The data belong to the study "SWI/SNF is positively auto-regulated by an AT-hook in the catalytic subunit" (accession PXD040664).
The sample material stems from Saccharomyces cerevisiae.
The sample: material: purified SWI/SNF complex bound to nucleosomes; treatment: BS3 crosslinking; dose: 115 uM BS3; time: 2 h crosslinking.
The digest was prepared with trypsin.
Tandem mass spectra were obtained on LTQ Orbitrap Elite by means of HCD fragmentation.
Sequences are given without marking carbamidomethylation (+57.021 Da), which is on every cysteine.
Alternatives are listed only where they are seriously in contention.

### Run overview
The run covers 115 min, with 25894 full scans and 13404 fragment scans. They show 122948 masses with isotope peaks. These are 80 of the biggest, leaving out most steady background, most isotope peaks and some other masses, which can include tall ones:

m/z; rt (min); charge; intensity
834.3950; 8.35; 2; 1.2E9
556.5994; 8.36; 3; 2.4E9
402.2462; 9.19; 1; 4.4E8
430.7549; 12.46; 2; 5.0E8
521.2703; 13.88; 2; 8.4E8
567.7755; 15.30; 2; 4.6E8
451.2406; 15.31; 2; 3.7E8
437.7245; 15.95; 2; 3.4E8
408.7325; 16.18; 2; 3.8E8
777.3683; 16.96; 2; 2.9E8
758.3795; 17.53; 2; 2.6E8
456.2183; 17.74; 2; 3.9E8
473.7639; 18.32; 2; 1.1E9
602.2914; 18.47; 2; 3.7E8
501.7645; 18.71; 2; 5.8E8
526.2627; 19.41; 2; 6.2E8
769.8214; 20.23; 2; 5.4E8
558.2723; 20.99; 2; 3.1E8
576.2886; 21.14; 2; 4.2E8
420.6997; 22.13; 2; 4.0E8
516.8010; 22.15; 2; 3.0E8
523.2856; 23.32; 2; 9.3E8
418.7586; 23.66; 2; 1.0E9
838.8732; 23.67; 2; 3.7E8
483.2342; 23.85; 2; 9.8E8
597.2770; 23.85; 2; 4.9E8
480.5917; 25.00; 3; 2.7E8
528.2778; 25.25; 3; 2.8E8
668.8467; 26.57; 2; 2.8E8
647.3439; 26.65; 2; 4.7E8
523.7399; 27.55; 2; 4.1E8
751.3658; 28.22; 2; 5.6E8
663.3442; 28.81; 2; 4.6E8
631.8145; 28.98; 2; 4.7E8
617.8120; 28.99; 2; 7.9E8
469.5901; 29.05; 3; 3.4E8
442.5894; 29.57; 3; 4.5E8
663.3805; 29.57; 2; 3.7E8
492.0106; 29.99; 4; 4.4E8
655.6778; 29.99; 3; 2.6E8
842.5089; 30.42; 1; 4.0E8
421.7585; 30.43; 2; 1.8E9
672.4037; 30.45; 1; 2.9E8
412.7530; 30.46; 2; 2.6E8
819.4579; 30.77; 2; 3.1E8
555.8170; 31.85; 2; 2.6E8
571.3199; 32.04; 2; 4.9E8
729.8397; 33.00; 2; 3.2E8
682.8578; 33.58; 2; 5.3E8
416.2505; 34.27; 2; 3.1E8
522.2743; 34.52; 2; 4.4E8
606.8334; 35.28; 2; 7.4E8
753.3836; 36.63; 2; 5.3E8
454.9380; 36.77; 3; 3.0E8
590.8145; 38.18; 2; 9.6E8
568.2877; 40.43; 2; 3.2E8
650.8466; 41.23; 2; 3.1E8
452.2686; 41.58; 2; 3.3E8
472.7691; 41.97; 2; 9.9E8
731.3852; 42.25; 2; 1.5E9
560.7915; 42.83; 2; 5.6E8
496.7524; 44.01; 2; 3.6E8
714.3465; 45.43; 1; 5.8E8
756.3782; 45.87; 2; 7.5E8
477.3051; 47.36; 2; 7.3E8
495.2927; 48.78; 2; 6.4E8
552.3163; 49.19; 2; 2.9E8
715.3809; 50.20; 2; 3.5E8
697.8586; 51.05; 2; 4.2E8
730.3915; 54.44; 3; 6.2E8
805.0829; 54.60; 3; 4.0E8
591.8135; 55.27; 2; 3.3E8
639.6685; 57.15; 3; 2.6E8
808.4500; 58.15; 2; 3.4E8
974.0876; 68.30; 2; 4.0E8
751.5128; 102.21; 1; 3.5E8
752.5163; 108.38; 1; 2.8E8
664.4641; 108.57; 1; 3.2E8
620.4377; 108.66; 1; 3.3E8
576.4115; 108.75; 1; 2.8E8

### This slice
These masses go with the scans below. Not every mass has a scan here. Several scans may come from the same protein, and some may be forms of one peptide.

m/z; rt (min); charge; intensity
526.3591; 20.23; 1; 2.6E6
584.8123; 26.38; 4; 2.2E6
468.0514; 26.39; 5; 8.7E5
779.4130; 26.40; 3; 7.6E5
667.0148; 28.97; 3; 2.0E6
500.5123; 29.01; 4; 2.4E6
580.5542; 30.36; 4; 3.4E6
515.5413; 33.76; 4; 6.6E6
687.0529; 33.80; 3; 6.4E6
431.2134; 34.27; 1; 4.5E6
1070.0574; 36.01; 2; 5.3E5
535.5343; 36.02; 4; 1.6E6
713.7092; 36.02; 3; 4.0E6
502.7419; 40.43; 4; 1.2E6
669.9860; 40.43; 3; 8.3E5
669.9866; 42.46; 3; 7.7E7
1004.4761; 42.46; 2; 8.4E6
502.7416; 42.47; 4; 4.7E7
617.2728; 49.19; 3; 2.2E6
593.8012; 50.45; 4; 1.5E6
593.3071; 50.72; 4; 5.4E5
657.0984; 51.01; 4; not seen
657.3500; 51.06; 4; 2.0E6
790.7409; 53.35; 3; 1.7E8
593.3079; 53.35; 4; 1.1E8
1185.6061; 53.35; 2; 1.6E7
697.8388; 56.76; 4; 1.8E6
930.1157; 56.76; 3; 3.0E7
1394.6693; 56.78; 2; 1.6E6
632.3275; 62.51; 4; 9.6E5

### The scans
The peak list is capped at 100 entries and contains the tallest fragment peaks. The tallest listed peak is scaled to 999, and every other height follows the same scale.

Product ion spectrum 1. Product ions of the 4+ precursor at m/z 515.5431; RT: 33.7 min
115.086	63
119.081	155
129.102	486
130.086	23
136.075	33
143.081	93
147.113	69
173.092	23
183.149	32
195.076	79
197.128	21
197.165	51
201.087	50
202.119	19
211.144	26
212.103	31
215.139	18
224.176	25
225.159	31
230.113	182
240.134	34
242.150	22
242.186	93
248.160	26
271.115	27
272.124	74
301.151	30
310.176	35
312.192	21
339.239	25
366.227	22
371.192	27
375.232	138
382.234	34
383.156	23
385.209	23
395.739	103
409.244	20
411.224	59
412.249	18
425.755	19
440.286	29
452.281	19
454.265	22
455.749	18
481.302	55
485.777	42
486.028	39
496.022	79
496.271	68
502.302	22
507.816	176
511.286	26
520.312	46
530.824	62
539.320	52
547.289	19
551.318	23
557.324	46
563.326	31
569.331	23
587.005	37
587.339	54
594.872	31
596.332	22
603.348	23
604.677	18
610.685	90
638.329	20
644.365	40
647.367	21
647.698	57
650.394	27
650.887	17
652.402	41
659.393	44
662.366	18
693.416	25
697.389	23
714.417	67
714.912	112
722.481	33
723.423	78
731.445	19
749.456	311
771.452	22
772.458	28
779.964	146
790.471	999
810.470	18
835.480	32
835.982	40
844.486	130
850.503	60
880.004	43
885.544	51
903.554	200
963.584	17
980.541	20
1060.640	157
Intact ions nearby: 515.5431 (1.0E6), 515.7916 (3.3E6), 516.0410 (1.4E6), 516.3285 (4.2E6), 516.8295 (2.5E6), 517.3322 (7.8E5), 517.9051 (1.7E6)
Peak assignments: y1 147.113 | y2 248.160 | y3 411.224 | y4 539.320 | y5 652.402 | y6 749.456 | y6 2+ 375.232 | y7 850.503 | y7 2+ 425.755 | y8 963.584 | y9 1060.640 | y9 2+ 530.824 | y10 2+ 594.872 | y11 2+ 659.393 | y12 2+ 723.423 | y13 2+ 779.964 | y13 3+ 520.312 | y14 2+ 844.486 | y14 3+ 563.326 | y15 2+ 880.004 | y15 3+ 587.005 | y16 3+ 610.685 | b2 230.113 | b3 301.151 | y1-H2O 129.102 | y1-NH3 130.086 | y6-H2O 731.445 | y6-H2O 2+ 366.227 | y11-H2O 2+ 650.394 | y12-H2O 2+ 714.417 | y12-NH3 2+ 714.912 | y13-NH3 2+ 771.452 | y14-H2O 2+ 835.480 | b2-H2O 212.103 | a2 202.119 | precursor-NH3 4+ 511.286 | AAE internal 272.124 | PLT internal 312.192 | KPL internal 339.239 | ELQ internal 371.192 | AAEL internal 385.209 | PLTP internal 409.244 | KPLT internal 440.286 | PLKY internal 502.302 | PLKYT internal 603.348 | imm(Y) 136.075 | y15 3+ isotope 587.339 | y14-H2O 2+ isotope 835.982
Candidate sequences: {"TQAAELQEKPLTPLKYTK": 0.99}

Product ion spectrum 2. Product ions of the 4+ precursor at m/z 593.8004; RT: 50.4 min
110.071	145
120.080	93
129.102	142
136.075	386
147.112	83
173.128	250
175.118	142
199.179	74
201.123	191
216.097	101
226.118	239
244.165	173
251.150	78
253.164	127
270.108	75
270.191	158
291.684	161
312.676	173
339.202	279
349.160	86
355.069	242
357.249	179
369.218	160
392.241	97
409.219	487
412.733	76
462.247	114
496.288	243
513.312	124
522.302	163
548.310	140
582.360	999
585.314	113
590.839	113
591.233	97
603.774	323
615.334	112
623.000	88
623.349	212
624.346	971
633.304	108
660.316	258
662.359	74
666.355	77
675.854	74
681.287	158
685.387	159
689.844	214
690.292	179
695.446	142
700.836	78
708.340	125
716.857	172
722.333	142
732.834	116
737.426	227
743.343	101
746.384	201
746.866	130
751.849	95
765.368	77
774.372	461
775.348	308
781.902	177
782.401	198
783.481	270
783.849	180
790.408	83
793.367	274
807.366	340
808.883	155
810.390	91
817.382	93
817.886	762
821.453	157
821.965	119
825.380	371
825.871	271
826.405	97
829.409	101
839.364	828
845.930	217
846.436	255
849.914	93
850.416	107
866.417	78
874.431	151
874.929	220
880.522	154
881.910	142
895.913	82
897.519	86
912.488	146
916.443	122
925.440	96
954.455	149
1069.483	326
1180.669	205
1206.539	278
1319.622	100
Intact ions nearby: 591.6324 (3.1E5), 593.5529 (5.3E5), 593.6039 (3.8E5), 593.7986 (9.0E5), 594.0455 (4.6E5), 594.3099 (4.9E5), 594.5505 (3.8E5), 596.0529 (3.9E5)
Peak assignments: y1 175.118 | y3 409.219 | y4 522.302 | y5 623.349 | y8 954.455 | y9 1069.483 | y10 1206.539 | y10 2+ 603.774 | y11 1319.622 | y11 2+ 660.316 | y12 2+ 716.857 | y13 2+ 774.372 | y14 2+ 817.886 | y15 2+ 874.431 | b2 270.191 | b4 496.288 | b5 624.346 | b5 2+ 312.676 | b6 737.426 | b6 2+ 369.218 | b7 2+ 412.733 | b15 2+ 874.929 | b16 2+ 925.440 | y12-NH3 2+ 708.340 | y14-H2O 2+ 808.883 | b2-NH3 253.164 | b15-NH3 2+ 866.417 | b16-H2O 2+ 916.443 | imm(H) 110.071 | imm(F) 120.080
Candidate sequences: {"LRPEQLSN[Deamidated]IIHDESDTISFR at M+1": 0.90}

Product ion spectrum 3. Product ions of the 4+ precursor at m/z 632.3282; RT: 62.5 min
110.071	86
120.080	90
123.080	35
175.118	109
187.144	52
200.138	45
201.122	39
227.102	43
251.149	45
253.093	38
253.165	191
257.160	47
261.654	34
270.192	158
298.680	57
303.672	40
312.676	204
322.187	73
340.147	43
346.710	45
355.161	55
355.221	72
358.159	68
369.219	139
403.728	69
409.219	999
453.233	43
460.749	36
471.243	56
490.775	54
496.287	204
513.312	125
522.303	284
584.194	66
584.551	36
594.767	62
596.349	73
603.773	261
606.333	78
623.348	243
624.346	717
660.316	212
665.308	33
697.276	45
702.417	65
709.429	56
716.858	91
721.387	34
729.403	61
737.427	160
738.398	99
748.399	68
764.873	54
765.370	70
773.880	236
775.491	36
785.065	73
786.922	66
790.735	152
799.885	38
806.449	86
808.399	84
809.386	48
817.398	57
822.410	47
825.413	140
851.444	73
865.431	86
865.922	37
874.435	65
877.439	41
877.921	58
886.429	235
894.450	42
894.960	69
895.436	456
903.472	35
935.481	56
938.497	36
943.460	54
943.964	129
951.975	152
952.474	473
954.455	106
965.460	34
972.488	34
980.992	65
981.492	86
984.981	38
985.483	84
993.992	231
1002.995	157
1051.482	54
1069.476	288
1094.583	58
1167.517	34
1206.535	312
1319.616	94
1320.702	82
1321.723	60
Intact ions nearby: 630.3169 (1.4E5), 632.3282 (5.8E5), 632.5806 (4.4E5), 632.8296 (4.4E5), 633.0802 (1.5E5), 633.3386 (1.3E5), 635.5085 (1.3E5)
Peak assignments: y1 175.118 | y2 322.187 | y3 409.219 | y4 522.303 | y4 2+ 261.654 | y5 623.348 | y7 825.413 | y8 954.455 | y9 1069.476 | y10 1206.535 | y10 2+ 603.773 | y11 1319.616 | y11 2+ 660.316 | y12 2+ 716.858 | y13 2+ 773.880 | y14 2+ 817.398 | y20 3+ 790.735 | b2 270.192 | b13 2+ 786.922 | b14 2+ 851.444 | b15 2+ 894.960 | b16 2+ 952.474 | b17 2+ 1002.995 | y5-NH3 606.333 | y9-H2O 1051.482 | y10-H2O 2+ 594.767 | y13-H2O 2+ 764.873 | y13-NH3 2+ 765.370 | y15-NH3 2+ 865.431 | b2-NH3 253.165 | b16-NH3 2+ 943.964 | b17-H2O 2+ 993.992 | LS internal 201.122 | PE internal 227.102 | IH internal 251.149 | HD internal 253.093 | PEQ internal 355.161 | LRPE internal 496.287 | imm(H) 110.071 | imm(F) 120.080
Candidate sequences: {"RLRPEQLSNIIHDESDTISFR": 0.99}

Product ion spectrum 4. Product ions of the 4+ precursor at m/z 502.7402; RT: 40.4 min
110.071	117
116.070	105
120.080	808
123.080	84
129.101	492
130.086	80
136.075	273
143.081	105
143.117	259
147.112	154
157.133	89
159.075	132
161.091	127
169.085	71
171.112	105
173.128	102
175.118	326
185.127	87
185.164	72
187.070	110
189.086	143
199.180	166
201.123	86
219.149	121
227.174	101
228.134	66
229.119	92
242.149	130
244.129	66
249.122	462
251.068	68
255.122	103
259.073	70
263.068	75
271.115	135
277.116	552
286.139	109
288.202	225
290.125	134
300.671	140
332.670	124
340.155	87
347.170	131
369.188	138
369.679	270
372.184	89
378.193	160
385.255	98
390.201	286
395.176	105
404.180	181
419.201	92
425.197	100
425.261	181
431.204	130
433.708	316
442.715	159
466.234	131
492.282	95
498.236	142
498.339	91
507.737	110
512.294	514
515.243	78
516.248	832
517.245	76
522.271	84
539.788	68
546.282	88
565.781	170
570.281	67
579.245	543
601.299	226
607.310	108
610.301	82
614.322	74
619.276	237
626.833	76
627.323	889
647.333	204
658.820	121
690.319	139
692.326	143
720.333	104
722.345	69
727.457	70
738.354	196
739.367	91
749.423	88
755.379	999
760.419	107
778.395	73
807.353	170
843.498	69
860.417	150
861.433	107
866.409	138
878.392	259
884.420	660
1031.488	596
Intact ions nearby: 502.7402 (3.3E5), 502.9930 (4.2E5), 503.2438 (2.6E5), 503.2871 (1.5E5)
Peak assignments: y1 175.118 | y2 288.202 | y3 425.261 | y4 512.294 | y5 627.323 | y6 755.379 | y6 2+ 378.193 | y7 884.420 | y7 2+ 442.715 | y8 1031.488 | y8 2+ 516.248 | y9 2+ 565.781 | y10 2+ 601.299 | y11 2+ 658.820 | b2 189.086 | b5 579.245 | b5 2+ 290.125 | b6 692.326 | b7 807.353 | b7 2+ 404.180 | b8 878.392 | y6-NH3 738.354 | y6-H2O 2+ 369.188 | y6-NH3 2+ 369.679 | y7-H2O 866.409 | y7-H2O 2+ 433.708 | y8-NH3 2+ 507.737 | b5-CH4SO 515.243 | b7-H2O 2+ 395.176 | a2 161.091 | precursor-H2O 4+ 498.236 | AV-CO internal 143.117 | DA-CO internal 159.075 | AV internal 171.112 | DA internal 187.070 | ID-CO internal 201.123 | ID internal 229.119 | KD internal 244.129 | FE-CO internal 249.122 | DM[Oxidation] internal 263.068 | FE internal 277.116 | DAV internal 286.139 | imm(H) 110.071 | imm(F) 120.080
Candidate sequences: {"STKDM[Oxidation]IDAVFEQDSHLR": 0.99}

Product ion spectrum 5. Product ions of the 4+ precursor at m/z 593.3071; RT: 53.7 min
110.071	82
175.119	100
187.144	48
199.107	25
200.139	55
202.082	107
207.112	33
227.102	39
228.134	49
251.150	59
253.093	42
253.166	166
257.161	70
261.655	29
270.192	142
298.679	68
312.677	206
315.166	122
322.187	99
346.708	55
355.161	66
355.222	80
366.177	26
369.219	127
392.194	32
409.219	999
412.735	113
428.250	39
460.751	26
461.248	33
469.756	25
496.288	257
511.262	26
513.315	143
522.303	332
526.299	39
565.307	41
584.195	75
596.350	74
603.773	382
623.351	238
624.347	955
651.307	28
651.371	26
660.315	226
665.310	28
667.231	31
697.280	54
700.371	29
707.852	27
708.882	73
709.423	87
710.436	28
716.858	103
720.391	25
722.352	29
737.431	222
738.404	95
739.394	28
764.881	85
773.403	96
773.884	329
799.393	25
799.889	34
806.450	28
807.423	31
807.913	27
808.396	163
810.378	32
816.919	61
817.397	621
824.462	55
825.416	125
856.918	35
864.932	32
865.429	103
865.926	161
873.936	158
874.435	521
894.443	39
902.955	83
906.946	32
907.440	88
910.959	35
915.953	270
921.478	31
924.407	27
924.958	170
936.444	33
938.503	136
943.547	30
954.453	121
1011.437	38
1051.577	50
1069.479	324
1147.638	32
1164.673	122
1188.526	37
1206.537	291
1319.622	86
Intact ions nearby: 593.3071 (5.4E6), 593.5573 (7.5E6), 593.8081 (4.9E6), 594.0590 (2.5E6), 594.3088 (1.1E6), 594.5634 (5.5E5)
Against scan 3, the neutral mass is about 156.08 Da lighter. Recurring here: scan 3's y9, y10, y10 2+, y11, y11 2+, y12 2+, y13 2+ and y14 2+. Moved by the same mass, divided by the ion's charge: scan 3's b13 2+ to 708.882 (b12 2+ here), b14 2+ to 773.403 (b13 2+ here), b15 2+ to 816.919 (b14 2+ here), b16 2+ to 874.435 (b15 2+ here), b17 2+ to 924.958 (b16 2+ here).
Peak assignments: y1 175.119 | y2 322.187 | y3 409.219 | y4 522.303 | y4 2+ 261.655 | y5 623.351 | y7 825.416 | y8 954.453 | y9 1069.479 | y10 1206.537 | y10 2+ 603.773 | y11 1319.622 | y11 2+ 660.315 | y12 2+ 716.858 | y13 2+ 773.884 | y14 2+ 817.397 | y15 2+ 873.936 | b2 270.192 | b4 496.288 | b5 624.347 | b5 2+ 312.677 | b6 737.431 | b6 2+ 369.219 | b7 824.462 | b7 2+ 412.735 | b8 938.503 | b8 2+ 469.756 | b9 2+ 526.299 | b10 1164.673 | b11 2+ 651.371 | b12 2+ 708.882 | b13 2+ 773.403 | b14 2+ 816.919 | b15 2+ 874.435 | b16 2+ 924.958 | y3-NH3 392.194 | y8-H2O 936.444 | y10-H2O 1188.526 | y11-H2O 2+ 651.307 | y12-H2O 2+ 707.852 | y15-H2O 2+ 864.932 | b2-NH3 253.166 | b7-H2O 806.450 | b8-NH3 921.478 | b8-H2O 2+ 460.751 | b8-NH3 2+ 461.248 | b10-NH3 1147.638 | b12-NH3 2+ 700.371 | b14-H2O 2+ 807.913 | b15-H2O 2+ 865.429 | b15-NH3 2+ 865.926 | b16-H2O 2+ 915.953 | a5 596.350 | PE-CO internal 199.107 | NI-CO internal 200.139 | SN internal 202.082 | PE internal 227.102 | NI internal 228.134 | IH internal 251.150 | HD internal 253.093 | LSN internal 315.166 | PEQ internal 355.161 | IHD internal 366.177 | LSNI internal 428.250 | RPEQ internal 511.262 | imm(H) 110.071
Candidate sequences: {"LRPEQLSNIIHDESDTISFR": 0.99}

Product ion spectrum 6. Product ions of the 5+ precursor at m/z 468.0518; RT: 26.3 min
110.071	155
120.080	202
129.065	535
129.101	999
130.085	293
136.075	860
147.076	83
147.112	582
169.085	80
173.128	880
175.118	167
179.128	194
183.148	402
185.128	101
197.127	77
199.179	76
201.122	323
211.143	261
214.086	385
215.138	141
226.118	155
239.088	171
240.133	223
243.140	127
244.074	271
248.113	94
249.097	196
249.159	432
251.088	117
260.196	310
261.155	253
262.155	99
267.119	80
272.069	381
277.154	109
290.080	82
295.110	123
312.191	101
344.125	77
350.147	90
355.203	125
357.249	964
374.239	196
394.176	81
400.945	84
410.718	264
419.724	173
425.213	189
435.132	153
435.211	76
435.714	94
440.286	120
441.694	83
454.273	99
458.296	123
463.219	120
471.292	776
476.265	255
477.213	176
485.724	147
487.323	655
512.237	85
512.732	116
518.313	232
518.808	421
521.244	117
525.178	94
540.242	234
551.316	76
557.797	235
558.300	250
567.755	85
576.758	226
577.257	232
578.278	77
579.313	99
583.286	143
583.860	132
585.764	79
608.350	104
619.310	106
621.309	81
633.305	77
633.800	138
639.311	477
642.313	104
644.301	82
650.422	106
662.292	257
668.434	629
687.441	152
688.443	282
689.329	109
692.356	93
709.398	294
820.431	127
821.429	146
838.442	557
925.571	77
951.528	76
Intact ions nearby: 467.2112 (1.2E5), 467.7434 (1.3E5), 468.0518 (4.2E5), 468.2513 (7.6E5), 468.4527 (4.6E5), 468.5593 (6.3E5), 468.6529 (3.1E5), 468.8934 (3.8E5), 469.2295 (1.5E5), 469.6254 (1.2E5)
Peak assignments: y1 147.112 | y2 260.196 | y3 357.249 | y3 2+ 179.128 | y4 458.296 | y6 668.434 | y8 925.571 | y10 2+ 583.860 | b8 2+ 485.724 | b9 2+ 521.244 | b10 2+ 585.764 | y1-H2O 129.101 | y1-NH3 130.085 | y4-H2O 440.286 | y6-H2O 650.422 | y9-H2O 2+ 518.313 | y9-NH3 2+ 518.808 | b2-H2O 248.113 | b2-NH3 249.097 | b4-NH3 525.178 | b7-NH3 2+ 441.694 | b8-NH3 2+ 477.213 | b9-H2O 2+ 512.237 | b9-NH3 2+ 512.732 | b10-H2O 2+ 576.758 | b11-H2O 2+ 633.305 | PLT internal 312.191 | imm(H) 110.071 | b10-H2O 2+ isotope 577.257
Candidate sequences: {"QHEM[Oxidation]KTQAAELQEKPLTPLK": 0.99}

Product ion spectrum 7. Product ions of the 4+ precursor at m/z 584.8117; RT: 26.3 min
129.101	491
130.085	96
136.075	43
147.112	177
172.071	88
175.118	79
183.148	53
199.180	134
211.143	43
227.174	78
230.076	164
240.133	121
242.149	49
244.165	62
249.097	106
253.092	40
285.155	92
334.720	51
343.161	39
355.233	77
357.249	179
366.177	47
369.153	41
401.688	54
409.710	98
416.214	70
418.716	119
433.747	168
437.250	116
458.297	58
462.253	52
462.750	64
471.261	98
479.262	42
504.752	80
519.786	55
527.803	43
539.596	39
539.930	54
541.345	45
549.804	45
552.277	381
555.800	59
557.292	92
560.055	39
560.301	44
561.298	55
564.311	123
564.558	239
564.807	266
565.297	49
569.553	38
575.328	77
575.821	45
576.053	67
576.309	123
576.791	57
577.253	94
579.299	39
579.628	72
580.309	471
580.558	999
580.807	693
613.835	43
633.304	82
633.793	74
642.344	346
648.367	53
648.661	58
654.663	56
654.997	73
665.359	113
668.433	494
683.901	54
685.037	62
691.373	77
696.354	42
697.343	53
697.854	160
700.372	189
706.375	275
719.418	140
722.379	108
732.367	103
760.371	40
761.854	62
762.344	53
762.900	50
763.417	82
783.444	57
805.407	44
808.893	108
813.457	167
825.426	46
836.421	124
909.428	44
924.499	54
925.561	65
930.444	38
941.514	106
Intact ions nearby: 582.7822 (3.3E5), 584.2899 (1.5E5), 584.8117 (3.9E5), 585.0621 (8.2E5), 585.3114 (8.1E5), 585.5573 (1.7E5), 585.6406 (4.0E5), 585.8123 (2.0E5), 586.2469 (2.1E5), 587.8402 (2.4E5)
The same neutral mass as scan 6, at another charge and at about the same time. Recurring here: that scan's y1, y3, y4 and y6.
Peak assignments: y1 147.112 | y3 357.249 | y4 458.297 | y6 668.433 | y6 2+ 334.720 | y12 2+ 683.901 | y13 2+ 719.418 | y14 2+ 783.444 | y1-H2O 129.101 | y1-NH3 130.085 | b2-NH3 249.097 | b10-NH3 2+ 577.253 | b11-H2O 2+ 633.304 | b11-NH3 2+ 633.793 | b13-H2O 2+ 761.854 | b13-NH3 2+ 762.344 | precursor-H2O 4+ 580.309 | precursor-NH3 4+ 580.558 | precursor-NH3 4+ isotope 580.807
Candidate sequences: {"QHEM[Oxidation]KTQAAELQEKPLTPLK": 0.90}

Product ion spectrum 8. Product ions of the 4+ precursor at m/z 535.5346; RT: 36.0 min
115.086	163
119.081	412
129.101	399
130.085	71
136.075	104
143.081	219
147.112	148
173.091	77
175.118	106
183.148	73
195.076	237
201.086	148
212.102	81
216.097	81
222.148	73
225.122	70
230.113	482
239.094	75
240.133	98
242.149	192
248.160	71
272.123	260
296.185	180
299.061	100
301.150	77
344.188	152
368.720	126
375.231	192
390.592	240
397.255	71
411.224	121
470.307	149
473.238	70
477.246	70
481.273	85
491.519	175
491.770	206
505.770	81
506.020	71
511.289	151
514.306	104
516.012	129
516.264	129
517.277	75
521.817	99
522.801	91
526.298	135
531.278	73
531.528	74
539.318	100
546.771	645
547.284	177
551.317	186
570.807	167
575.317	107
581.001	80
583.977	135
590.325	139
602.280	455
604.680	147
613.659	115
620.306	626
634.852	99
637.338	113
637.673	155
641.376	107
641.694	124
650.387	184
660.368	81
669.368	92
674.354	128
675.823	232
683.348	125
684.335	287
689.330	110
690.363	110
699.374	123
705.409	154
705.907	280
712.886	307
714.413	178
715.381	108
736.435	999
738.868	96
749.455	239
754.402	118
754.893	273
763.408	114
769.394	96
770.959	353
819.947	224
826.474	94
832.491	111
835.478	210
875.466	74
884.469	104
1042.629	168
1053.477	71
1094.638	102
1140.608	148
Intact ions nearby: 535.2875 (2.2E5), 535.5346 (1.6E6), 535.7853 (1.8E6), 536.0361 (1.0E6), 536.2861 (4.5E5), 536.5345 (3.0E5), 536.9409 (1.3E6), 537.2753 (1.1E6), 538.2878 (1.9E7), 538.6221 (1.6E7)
Compared with scan 1, the neutral mass is about 79.97 Da heavier. Shared peaks include scan 1's b2, b3, y1, y2, y3, y4, y6 and y6 2+. Shifted by that mass, divided by the ion's charge: that scan's y9 to 1140.608, y9 2+ to 570.807, y10 2+ to 634.852, y11 2+ to 699.374, y12 2+ to 763.408.
Peak assignments: y1 147.112 | y2 248.160 | y3 411.224 | y4 539.318 | y6 749.455 | y6 2+ 375.231 | y9 1140.608 | y9 2+ 570.807 | y10 2+ 634.852 | y11 2+ 699.374 | y12 2+ 763.408 | y13 2+ 819.947 | y14 2+ 884.469 | y15 3+ 613.659 | y16 3+ 637.338 | b2 230.113 | b3 301.150 | y1-H2O 129.101 | y1-NH3 130.085 | y7-H3PO4 832.491 | y9-H3PO4 1042.629 | y9-H3PO4 2+ 521.817 | y11-H3PO4 2+ 650.387 | y11-H2O 2+ 690.363 | y12-H3PO4 2+ 714.413 | y12-H2O 2+ 754.402 | y12-NH3 2+ 754.893 | y13-H3PO4 2+ 770.959 | y14-H3PO4 2+ 835.478 | y14-H2O 2+ 875.466 | b2-H2O 212.102 | precursor-NH3 4+ 531.278 | AAE internal 272.123 | imm(Y) 136.075 | precursor-NH3 4+ isotope 531.528 | y16 3+ isotope 637.673
Candidate sequences: {"TQAAELQEKPLT[Phospho]PLKYTK": 0.98}

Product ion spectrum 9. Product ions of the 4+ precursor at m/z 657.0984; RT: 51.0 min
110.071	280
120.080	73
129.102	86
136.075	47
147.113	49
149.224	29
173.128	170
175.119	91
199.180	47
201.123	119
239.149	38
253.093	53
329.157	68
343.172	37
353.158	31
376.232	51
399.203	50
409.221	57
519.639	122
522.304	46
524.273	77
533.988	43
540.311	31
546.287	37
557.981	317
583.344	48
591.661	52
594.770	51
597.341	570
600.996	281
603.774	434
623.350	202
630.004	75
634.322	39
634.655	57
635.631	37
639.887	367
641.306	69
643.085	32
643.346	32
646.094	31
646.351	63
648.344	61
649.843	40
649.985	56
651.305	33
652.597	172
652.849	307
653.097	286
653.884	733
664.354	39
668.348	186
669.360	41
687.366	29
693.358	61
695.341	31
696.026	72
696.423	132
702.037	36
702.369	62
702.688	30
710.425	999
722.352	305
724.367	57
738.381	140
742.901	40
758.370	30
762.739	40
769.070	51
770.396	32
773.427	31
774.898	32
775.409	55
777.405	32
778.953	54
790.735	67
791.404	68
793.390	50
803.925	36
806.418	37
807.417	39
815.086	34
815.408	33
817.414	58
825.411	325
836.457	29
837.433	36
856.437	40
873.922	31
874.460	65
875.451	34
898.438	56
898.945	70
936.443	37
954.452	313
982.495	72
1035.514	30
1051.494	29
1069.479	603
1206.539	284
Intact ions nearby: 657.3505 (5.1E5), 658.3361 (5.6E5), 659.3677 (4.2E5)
Against scan 3, this peptide measures about 99.08 Da heavier. Recurring here: that scan's y4, y5, y7, y8, y9, y10, y10 2+ and y20 3+.
Peak assignments: y1 175.119 | y3 409.221 | y4 522.304 | y5 623.350 | y6 738.381 | y7 825.411 | y8 954.452 | y9 1069.479 | y10 1206.539 | y10 2+ 603.774 | y20 3+ 790.735 | b6 2+ 376.232 | b10 2+ 597.341 | b11 2+ 653.884 | b12 2+ 710.425 | b13 2+ 778.953 | b13 3+ 519.639 | b14 3+ 557.981 | b15 3+ 600.996 | b16 3+ 630.004 | b17 3+ 668.348 | b18 3+ 702.037 | y8-H2O 936.443 | y10-H2O 2+ 594.770 | y11-H2O 2+ 651.305 | b2-NH3 239.149 | b2-NH3 2+ 120.080 | precursor-H2O 4+ 652.597 | LS-CO internal 173.128 | LS internal 201.123 | HD internal 253.093 | imm(H) 110.071 | precursor-H2O 4+ isotope 652.849 | precursor-H2O 4+ 2nd isotope 653.097 | b18 3+ isotope 702.369
Candidate sequences: {"VRLRPEQLSNIIHDESDTISFR": 0.99}

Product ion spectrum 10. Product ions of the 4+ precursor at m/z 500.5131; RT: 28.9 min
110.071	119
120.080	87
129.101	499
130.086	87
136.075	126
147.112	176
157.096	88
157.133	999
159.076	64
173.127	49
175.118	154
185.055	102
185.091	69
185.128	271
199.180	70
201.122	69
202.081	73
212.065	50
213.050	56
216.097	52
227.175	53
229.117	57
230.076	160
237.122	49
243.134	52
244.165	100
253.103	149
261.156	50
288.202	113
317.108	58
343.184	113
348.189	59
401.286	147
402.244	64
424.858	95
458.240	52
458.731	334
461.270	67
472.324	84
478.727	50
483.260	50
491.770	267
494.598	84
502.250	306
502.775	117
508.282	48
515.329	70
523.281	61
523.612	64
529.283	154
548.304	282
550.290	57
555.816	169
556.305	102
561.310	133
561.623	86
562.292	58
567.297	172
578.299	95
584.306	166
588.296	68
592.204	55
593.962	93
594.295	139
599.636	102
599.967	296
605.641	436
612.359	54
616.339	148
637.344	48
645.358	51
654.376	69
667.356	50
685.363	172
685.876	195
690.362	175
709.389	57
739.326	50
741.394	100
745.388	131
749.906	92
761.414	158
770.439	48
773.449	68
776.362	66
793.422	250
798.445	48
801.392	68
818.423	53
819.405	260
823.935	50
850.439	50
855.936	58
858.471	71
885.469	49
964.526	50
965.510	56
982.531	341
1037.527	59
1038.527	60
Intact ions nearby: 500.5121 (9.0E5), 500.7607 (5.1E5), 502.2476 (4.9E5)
Peak assignments: y1 147.112 | y2 261.156 | y3 348.189 | y4 461.270 | y5 548.304 | y6 685.363 | y6 2+ 343.184 | y7 798.445 | y9 982.531 | y9 2+ 491.770 | y10 2+ 555.816 | y11 2+ 612.359 | y12 2+ 685.876 | y13 2+ 749.906 | y14 2+ 793.422 | y14 3+ 529.283 | y15 2+ 850.439 | y15 3+ 567.297 | y16 3+ 605.641 | b2 185.128 | y1-H2O 129.101 | y1-NH3 130.086 | y6-H2O 667.356 | y9-H2O 964.526 | y9-NH3 965.510 | y9-NH3 2+ 483.260 | y13-NH3 2+ 741.394 | a2 157.133 | PS-CO internal 157.096 | SL-CO internal 173.127 | PS internal 185.091 | SL internal 201.122 | NS internal 202.081 | SQ internal 216.097 | LD internal 229.117 | DN internal 230.076 | DNS internal 317.108 | imm(H) 110.071
Candidate sequences: {"ALDNSQM[Oxidation]IKPSLHSLSNK": 0.99}

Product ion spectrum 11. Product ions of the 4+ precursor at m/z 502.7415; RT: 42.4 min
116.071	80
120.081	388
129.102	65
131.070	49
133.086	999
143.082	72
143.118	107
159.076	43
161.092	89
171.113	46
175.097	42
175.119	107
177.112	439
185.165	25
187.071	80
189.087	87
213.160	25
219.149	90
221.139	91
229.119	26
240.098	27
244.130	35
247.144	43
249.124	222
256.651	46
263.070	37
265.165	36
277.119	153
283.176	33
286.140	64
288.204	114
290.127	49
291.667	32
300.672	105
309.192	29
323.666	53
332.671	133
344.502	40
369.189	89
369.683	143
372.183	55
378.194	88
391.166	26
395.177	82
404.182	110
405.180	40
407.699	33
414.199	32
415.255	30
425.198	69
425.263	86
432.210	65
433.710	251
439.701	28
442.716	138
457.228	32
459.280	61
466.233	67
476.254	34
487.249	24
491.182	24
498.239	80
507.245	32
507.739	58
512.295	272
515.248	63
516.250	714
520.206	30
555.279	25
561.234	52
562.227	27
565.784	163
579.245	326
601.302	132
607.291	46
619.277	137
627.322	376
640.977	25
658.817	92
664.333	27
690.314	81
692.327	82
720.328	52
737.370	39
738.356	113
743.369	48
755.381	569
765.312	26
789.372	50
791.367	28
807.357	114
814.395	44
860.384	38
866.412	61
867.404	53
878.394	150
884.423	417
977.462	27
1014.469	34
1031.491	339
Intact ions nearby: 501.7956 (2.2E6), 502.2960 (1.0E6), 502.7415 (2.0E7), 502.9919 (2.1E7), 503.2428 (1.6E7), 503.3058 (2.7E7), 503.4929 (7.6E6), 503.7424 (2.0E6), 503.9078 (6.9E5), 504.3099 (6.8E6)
The same precursor as scan 4, but 2 min later. Shared peaks include that scan's y6 2+, y7, y7 2+, y8, y8 2+, y9 2+, y10 2+ and y11 2+.
Peak assignments: y1 175.119 | y2 288.204 | y3 425.263 | y4 512.295 | y4 2+ 256.651 | y5 627.322 | y6 755.381 | y6 2+ 378.194 | y7 884.423 | y7 2+ 442.716 | y8 1031.491 | y8 2+ 516.250 | y8 3+ 344.502 | y9 2+ 565.784 | y10 2+ 601.302 | y11 2+ 658.817 | y15 3+ 607.291 | y16 3+ 640.977 | b2 189.087 | b4 432.210 | b5 579.245 | b5 2+ 290.127 | b6 692.327 | b7 807.357 | b7 2+ 404.182 | b8 878.394 | b8 2+ 439.701 | b9 977.462 | y6-H2O 737.370 | y6-NH3 738.356 | y6-H2O 2+ 369.189 | y6-NH3 2+ 369.683 | y7-H2O 866.412 | y7-NH3 867.404 | y7-H2O 2+ 433.710 | y8-NH3 1014.469 | y8-H2O 2+ 507.245 | y8-NH3 2+ 507.739 | b4-H2O 414.199 | b5-CH4SO 515.248 | b5-H2O 561.234 | b7-H2O 2+ 395.177 | b8-CH4SO 814.395 | b8-H2O 860.384 | a2 161.092 | a6 664.333 | precursor-H2O 4+ 498.239 | AV-CO internal 143.118 | DA-CO internal 159.076 | AV internal 171.113 | DA internal 187.071 | VF-CO internal 219.149 | ID internal 229.119 | KD internal 244.130 | VF internal 247.144 | FE-CO internal 249.124 | DM[Oxidation] internal 263.070 | FE internal 277.119 | DAV internal 286.140 | KDM[Oxidation] internal 391.166 | FEQ internal 405.180 | DM[Oxidation]ID internal 491.182 | FEQD internal 520.206 | imm(F) 120.081
Candidate sequences: {"STKDM[Oxidation]IDAVFEQDSHLR": 0.99}

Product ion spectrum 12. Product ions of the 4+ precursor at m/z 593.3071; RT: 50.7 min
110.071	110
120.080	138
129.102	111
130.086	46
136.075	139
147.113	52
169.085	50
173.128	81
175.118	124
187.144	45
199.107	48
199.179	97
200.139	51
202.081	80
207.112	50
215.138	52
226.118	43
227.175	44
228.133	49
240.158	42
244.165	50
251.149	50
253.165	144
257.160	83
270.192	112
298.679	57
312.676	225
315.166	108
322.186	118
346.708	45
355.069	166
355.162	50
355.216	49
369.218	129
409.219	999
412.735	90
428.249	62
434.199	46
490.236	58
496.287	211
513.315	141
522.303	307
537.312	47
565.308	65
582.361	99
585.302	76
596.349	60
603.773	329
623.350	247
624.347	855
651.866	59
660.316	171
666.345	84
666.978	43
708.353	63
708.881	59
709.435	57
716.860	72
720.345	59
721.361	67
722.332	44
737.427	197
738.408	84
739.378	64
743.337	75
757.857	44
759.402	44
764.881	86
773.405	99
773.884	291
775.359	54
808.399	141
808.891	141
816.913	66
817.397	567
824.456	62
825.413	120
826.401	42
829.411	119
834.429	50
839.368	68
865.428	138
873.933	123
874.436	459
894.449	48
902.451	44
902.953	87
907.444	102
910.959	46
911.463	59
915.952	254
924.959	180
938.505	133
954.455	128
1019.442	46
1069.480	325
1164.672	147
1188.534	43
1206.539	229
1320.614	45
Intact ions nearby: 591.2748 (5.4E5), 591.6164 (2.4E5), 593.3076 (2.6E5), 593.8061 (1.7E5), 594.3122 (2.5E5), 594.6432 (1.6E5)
The same precursor as scan 5, but 3 min earlier. Recurring here: scan 5's y9, y10, y10 2+, y11 2+, y12 2+, y13 2+, y14 2+ and y15 2+.
Peak assignments: y1 175.118 | y2 322.186 | y3 409.219 | y4 522.303 | y5 623.350 | y7 825.413 | y8 954.455 | y9 1069.480 | y10 1206.539 | y10 2+ 603.773 | y11 2+ 660.316 | y12 2+ 716.860 | y13 2+ 773.884 | y14 2+ 817.397 | y15 2+ 873.933 | b2 270.192 | b4 496.287 | b5 624.347 | b5 2+ 312.676 | b6 737.427 | b6 2+ 369.218 | b7 824.456 | b7 2+ 412.735 | b8 938.505 | b10 1164.672 | b12 2+ 708.881 | b13 2+ 773.405 | b14 2+ 816.913 | b15 2+ 874.436 | b16 2+ 924.959 | y6-NH3 721.361 | y10-H2O 1188.534 | y12-NH3 2+ 708.353 | y14-NH3 2+ 808.891 | b2-NH3 253.165 | b13-NH3 2+ 764.881 | b15-H2O 2+ 865.428 | b16-H2O 2+ 915.952 | a5 596.349 | a6 709.435 | TI-CO internal 187.144 | II-CO internal 199.179 | NI-CO internal 200.139 | SN internal 202.081 | TI internal 215.138 | II internal 227.175 | NI internal 228.133 | IH internal 251.149 | LSN internal 315.166 | PEQ internal 355.162 | LSNI internal 428.249 | imm(H) 110.071 | imm(F) 120.080
Candidate sequences: {"LRPEQLSNIIHDESDTISFR": 0.99}

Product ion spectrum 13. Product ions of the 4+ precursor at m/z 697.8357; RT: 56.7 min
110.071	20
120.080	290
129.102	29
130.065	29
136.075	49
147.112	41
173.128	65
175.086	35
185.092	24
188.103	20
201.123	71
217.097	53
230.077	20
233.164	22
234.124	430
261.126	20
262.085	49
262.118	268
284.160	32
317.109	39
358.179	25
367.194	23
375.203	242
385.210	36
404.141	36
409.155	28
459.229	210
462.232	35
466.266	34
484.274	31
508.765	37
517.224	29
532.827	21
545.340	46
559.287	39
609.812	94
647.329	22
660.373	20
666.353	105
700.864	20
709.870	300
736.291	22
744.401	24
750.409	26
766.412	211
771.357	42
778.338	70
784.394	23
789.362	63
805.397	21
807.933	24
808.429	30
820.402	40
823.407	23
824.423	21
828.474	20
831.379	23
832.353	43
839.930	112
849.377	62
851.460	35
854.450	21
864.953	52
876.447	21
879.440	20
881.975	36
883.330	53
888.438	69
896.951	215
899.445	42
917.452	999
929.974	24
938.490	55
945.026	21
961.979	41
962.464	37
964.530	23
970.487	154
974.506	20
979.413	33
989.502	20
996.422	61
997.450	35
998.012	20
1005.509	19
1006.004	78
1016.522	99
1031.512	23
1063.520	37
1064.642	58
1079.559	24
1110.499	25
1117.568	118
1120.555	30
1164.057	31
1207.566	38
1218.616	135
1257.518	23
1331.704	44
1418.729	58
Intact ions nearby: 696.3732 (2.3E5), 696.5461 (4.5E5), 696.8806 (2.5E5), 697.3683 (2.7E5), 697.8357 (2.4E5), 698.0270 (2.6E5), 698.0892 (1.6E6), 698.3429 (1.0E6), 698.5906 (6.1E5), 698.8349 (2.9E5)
Peak assignments: y1 147.112 | y4 545.340 | y5 660.373 | y6 820.402 | y7 917.452 | y7 2+ 459.229 | y8 1016.522 | y8 2+ 508.765 | y9 1117.568 | y9 2+ 559.287 | y10 1218.616 | y10 2+ 609.812 | y11 1331.704 | y11 2+ 666.353 | y12 1418.729 | y12 2+ 709.870 | y13 2+ 766.412 | y14 2+ 839.930 | y15 2+ 896.951 | y16 2+ 970.487 | y16 3+ 647.329 | y17 2+ 1006.004 | y18 2+ 1063.520 | y20 2+ 1164.057 | y21 2+ 1207.566 | b2 262.118 | b3 375.203 | b4 462.232 | b7 778.338 | b8 849.377 | b11 1257.518 | y1-H2O 129.102 | y7-H2O 899.445 | y12-H2O 2+ 700.864 | y14-CH4SO 2+ 807.933 | y15-CH4SO 2+ 864.953 | y15-NH3 2+ 888.438 | y16-CH4SO 2+ 938.490 | y16-NH3 2+ 961.979 | y18-CH4SO 2+ 1031.512 | b3-NH3 358.179 | b8-NH3 832.353 | b9-NH3 979.413 | a2 234.124 | IS-CO internal 173.128 | IS internal 201.123 | ND internal 230.077 | M[Oxidation]L internal 261.126 | NM[Oxidation] internal 262.085 | SND internal 317.109 | SSND internal 404.141 | FNM[Oxidation] internal 409.155 | imm(F) 120.080 | y14-CH4SO 2+ isotope 808.429
Candidate sequences: {"NFISSNDAFNM[Oxidation]LSLTTVPCDRIEK": 0.99}

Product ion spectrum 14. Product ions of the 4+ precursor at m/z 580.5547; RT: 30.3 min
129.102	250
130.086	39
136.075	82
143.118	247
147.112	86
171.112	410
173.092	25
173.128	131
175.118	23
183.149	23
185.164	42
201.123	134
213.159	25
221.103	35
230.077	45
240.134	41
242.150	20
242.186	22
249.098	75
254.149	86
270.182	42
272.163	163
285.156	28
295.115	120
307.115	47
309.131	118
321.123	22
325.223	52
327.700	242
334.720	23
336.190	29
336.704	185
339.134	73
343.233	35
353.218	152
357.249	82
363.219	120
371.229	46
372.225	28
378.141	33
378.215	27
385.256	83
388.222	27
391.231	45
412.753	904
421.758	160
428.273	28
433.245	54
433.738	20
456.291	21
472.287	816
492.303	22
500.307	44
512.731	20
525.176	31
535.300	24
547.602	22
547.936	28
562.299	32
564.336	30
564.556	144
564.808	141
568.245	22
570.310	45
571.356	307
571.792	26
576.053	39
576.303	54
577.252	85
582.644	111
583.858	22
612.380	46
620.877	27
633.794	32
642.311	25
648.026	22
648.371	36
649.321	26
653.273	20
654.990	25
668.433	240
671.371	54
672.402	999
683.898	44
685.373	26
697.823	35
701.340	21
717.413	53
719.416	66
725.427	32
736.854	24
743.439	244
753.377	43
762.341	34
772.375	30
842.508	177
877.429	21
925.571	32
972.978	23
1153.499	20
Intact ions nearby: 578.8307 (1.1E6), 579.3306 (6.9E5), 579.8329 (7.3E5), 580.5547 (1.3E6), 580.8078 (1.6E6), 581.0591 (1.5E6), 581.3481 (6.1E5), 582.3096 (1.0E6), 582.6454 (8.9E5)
Relative to scan 7, the neutral mass is about 17.03 Da lighter. The peaks in common include scan 7's y1, y3, y6, y6 2+, y12 2+ and y13 2+.
Peak assignments: y1 147.112 | y3 357.249 | y6 668.433 | y6 2+ 334.720 | y8 925.571 | y10 2+ 583.858 | y12 2+ 683.898 | y13 2+ 719.416 | y17 3+ 648.026 | b2 249.098 | b3 378.141 | b4 525.176 | b5 653.273 | b9 2+ 512.731 | b10 1153.499 | b10 2+ 577.252 | b11 2+ 633.794 | b12 2+ 697.823 | b13 2+ 762.341 | b17 3+ 654.990 | y1-H2O 129.102 | y1-NH3 130.086 | y2-H2O 242.186 | b10-H2O 2+ 568.245 | b17-H2O 2+ 972.978 | a2 221.103 | precursor-CH4SO 4+ 564.556 | precursor-H2O 4+ 576.053 | precursor-NH3 4+ 576.303 | precursor-CH4SO 4+ isotope 564.808
Candidate sequences: {"[Gln->pyro-Glu]-QHEM[Oxidation]KTQAAELQEKPLTPLK": 0.90}

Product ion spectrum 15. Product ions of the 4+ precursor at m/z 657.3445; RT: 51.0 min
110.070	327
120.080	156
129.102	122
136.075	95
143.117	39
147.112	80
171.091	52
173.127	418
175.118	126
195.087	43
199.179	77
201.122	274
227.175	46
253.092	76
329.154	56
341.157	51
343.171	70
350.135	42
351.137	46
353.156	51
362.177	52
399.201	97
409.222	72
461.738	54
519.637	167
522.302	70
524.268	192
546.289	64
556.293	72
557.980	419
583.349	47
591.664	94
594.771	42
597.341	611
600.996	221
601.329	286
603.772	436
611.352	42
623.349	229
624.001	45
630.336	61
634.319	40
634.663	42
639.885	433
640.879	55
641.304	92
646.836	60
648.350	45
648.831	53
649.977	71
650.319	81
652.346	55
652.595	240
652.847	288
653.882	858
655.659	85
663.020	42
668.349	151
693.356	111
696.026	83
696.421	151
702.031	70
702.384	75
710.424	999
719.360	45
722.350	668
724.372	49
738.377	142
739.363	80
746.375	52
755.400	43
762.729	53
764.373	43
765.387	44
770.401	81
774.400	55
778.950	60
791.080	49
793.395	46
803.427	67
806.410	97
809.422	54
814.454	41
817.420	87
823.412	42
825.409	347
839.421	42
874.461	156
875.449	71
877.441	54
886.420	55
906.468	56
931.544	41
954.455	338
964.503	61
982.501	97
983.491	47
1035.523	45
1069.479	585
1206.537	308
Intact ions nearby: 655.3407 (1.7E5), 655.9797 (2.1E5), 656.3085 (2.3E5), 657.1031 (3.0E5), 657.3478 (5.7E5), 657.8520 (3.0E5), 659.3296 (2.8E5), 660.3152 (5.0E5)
Peak assignments: y1 175.118 | y3 409.222 | y4 522.302 | y5 623.349 | y6 738.377 | y7 825.409 | y8 954.455 | y9 1069.479 | y10 1206.537 | y10 2+ 603.772 | b10 2+ 597.341 | b11 2+ 653.882 | b12 2+ 710.424 | b13 2+ 778.950 | b13 3+ 519.637 | b14 3+ 557.980 | b15 3+ 600.996 | b17 3+ 668.349 | b18 3+ 702.031 | y10-H2O 2+ 594.771 | b2-NH3 2+ 120.080 | precursor-H2O 4+ 652.595 | precursor-NH3 4+ 652.847 | LS-CO internal 173.127 | II-CO internal 199.179 | LS internal 201.122 | II internal 227.175 | HD internal 253.092 | imm(H) 110.070 | b15 3+ isotope 601.329
Candidate sequences: {"VRLRPEQLSNIIHDESDTISFR at M+1": 0.99}

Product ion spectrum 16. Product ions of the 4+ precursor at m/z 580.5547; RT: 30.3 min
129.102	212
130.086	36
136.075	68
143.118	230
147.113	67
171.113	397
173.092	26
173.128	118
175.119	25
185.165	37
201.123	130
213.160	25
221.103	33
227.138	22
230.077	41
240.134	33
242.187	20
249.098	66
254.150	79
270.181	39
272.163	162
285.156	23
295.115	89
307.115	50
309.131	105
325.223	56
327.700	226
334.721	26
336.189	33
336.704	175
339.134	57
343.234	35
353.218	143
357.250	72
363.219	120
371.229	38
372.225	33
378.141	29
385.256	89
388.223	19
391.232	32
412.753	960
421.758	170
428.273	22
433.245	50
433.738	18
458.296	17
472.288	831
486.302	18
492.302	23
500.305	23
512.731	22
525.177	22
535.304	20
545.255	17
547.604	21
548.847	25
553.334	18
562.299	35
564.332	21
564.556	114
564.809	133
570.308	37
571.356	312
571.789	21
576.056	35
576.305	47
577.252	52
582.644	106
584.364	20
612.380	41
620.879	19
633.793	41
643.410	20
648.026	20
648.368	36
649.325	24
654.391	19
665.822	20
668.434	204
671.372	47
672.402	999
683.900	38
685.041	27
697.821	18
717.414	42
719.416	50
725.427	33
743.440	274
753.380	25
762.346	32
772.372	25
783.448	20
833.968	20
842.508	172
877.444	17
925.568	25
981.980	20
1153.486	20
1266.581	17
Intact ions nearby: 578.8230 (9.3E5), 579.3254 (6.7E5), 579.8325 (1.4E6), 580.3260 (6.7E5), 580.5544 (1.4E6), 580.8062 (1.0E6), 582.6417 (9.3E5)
The same precursor as scan 14 and at about the same time. The peaks in common include that scan's y1, y3, y6, y6 2+, y8, y12 2+, y13 2+ and y17 3+.
Peak assignments: y1 147.113 | y3 357.250 | y4 458.296 | y6 668.434 | y6 2+ 334.721 | y8 925.568 | y12 2+ 683.900 | y13 2+ 719.416 | y14 2+ 783.448 | y15 2+ 833.968 | y17 3+ 648.026 | b2 249.098 | b3 378.141 | b4 525.177 | b9 2+ 512.731 | b10 1153.486 | b10 2+ 577.252 | b11 1266.581 | b11 2+ 633.793 | b12 2+ 697.821 | b13 2+ 762.346 | b17 2+ 981.980 | y1-H2O 129.102 | y1-NH3 130.086 | y2-H2O 242.187 | a2 221.103 | precursor-CH4SO 4+ 564.556 | precursor-H2O 4+ 576.056 | precursor-NH3 4+ 576.305 | precursor-CH4SO 4+ isotope 564.809
Candidate sequences: {"[Gln->pyro-Glu]-QHEM[Oxidation]KTQAAELQEKPLTPLK": 0.90}

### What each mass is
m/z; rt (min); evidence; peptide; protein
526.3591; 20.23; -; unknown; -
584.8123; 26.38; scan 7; QHEM[Oxidation]KTQAAELQEKPLTPLK; SNF6
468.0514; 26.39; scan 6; QHEM[Oxidation]KTQAAELQEKPLTPLK; SNF6
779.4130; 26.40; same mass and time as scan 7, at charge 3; QHEM[Oxidation]KTQAAELQEKPLTPLK; SNF6
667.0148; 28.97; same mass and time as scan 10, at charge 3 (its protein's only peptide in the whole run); ALDNSQM[Oxidation]IKPSLHSLSNK; RTF1 (rests on one peptide)
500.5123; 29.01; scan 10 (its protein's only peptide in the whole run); ALDNSQM[Oxidation]IKPSLHSLSNK; RTF1 (rests on one peptide)
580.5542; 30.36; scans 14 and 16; [Gln->pyro-Glu]-QHEM[Oxidation]KTQAAELQEKPLTPLK; SNF6
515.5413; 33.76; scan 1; TQAAELQEKPLTPLKYTK; SNF6
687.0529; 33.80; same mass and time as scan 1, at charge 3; TQAAELQEKPLTPLKYTK; SNF6
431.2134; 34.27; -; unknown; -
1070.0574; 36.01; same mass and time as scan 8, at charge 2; TQAAELQEKPLT[Phospho]PLKYTK; SNF6
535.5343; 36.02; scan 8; TQAAELQEKPLT[Phospho]PLKYTK; SNF6
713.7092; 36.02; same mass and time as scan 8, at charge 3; TQAAELQEKPLT[Phospho]PLKYTK; SNF6
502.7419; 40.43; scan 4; STKDM[Oxidation]IDAVFEQDSHLR; SNF6
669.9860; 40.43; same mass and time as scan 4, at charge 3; STKDM[Oxidation]IDAVFEQDSHLR; SNF6
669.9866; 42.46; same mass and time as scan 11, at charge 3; STKDM[Oxidation]IDAVFEQDSHLR; SNF6
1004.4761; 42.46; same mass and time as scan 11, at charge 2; STKDM[Oxidation]IDAVFEQDSHLR; SNF6
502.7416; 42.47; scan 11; STKDM[Oxidation]IDAVFEQDSHLR; SNF6
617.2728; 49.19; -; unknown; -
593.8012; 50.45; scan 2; LRPEQLSN[Deamidated]IIHDESDTISFR at M+1; SNF6
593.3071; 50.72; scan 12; LRPEQLSNIIHDESDTISFR; SNF6
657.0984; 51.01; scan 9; VRLRPEQLSNIIHDESDTISFR; SNF6
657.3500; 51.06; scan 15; VRLRPEQLSNIIHDESDTISFR at M+1; SNF6
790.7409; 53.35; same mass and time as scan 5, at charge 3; LRPEQLSNIIHDESDTISFR; SNF6
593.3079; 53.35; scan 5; LRPEQLSNIIHDESDTISFR; SNF6
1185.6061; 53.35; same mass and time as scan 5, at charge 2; LRPEQLSNIIHDESDTISFR; SNF6
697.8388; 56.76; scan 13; NFISSNDAFNM[Oxidation]LSLTTVPCDRIEK; SNF6
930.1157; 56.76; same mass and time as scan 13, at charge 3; NFISSNDAFNM[Oxidation]LSLTTVPCDRIEK; SNF6
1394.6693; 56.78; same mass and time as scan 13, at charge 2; NFISSNDAFNM[Oxidation]LSLTTVPCDRIEK; SNF6
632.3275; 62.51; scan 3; RLRPEQLSNIIHDESDTISFR; SNF6

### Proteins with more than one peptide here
- Scans 1, 2, 3, 4, 5, 6, 7, 8, 9, 11, 12, 13, 14, 15 and 16: 7 peptides of Transcription regulatory protein SNF6 (SNF6, P18888). These scans cover residues 83-104, 110-133, 149-171 and 182-198 of its 332 residues.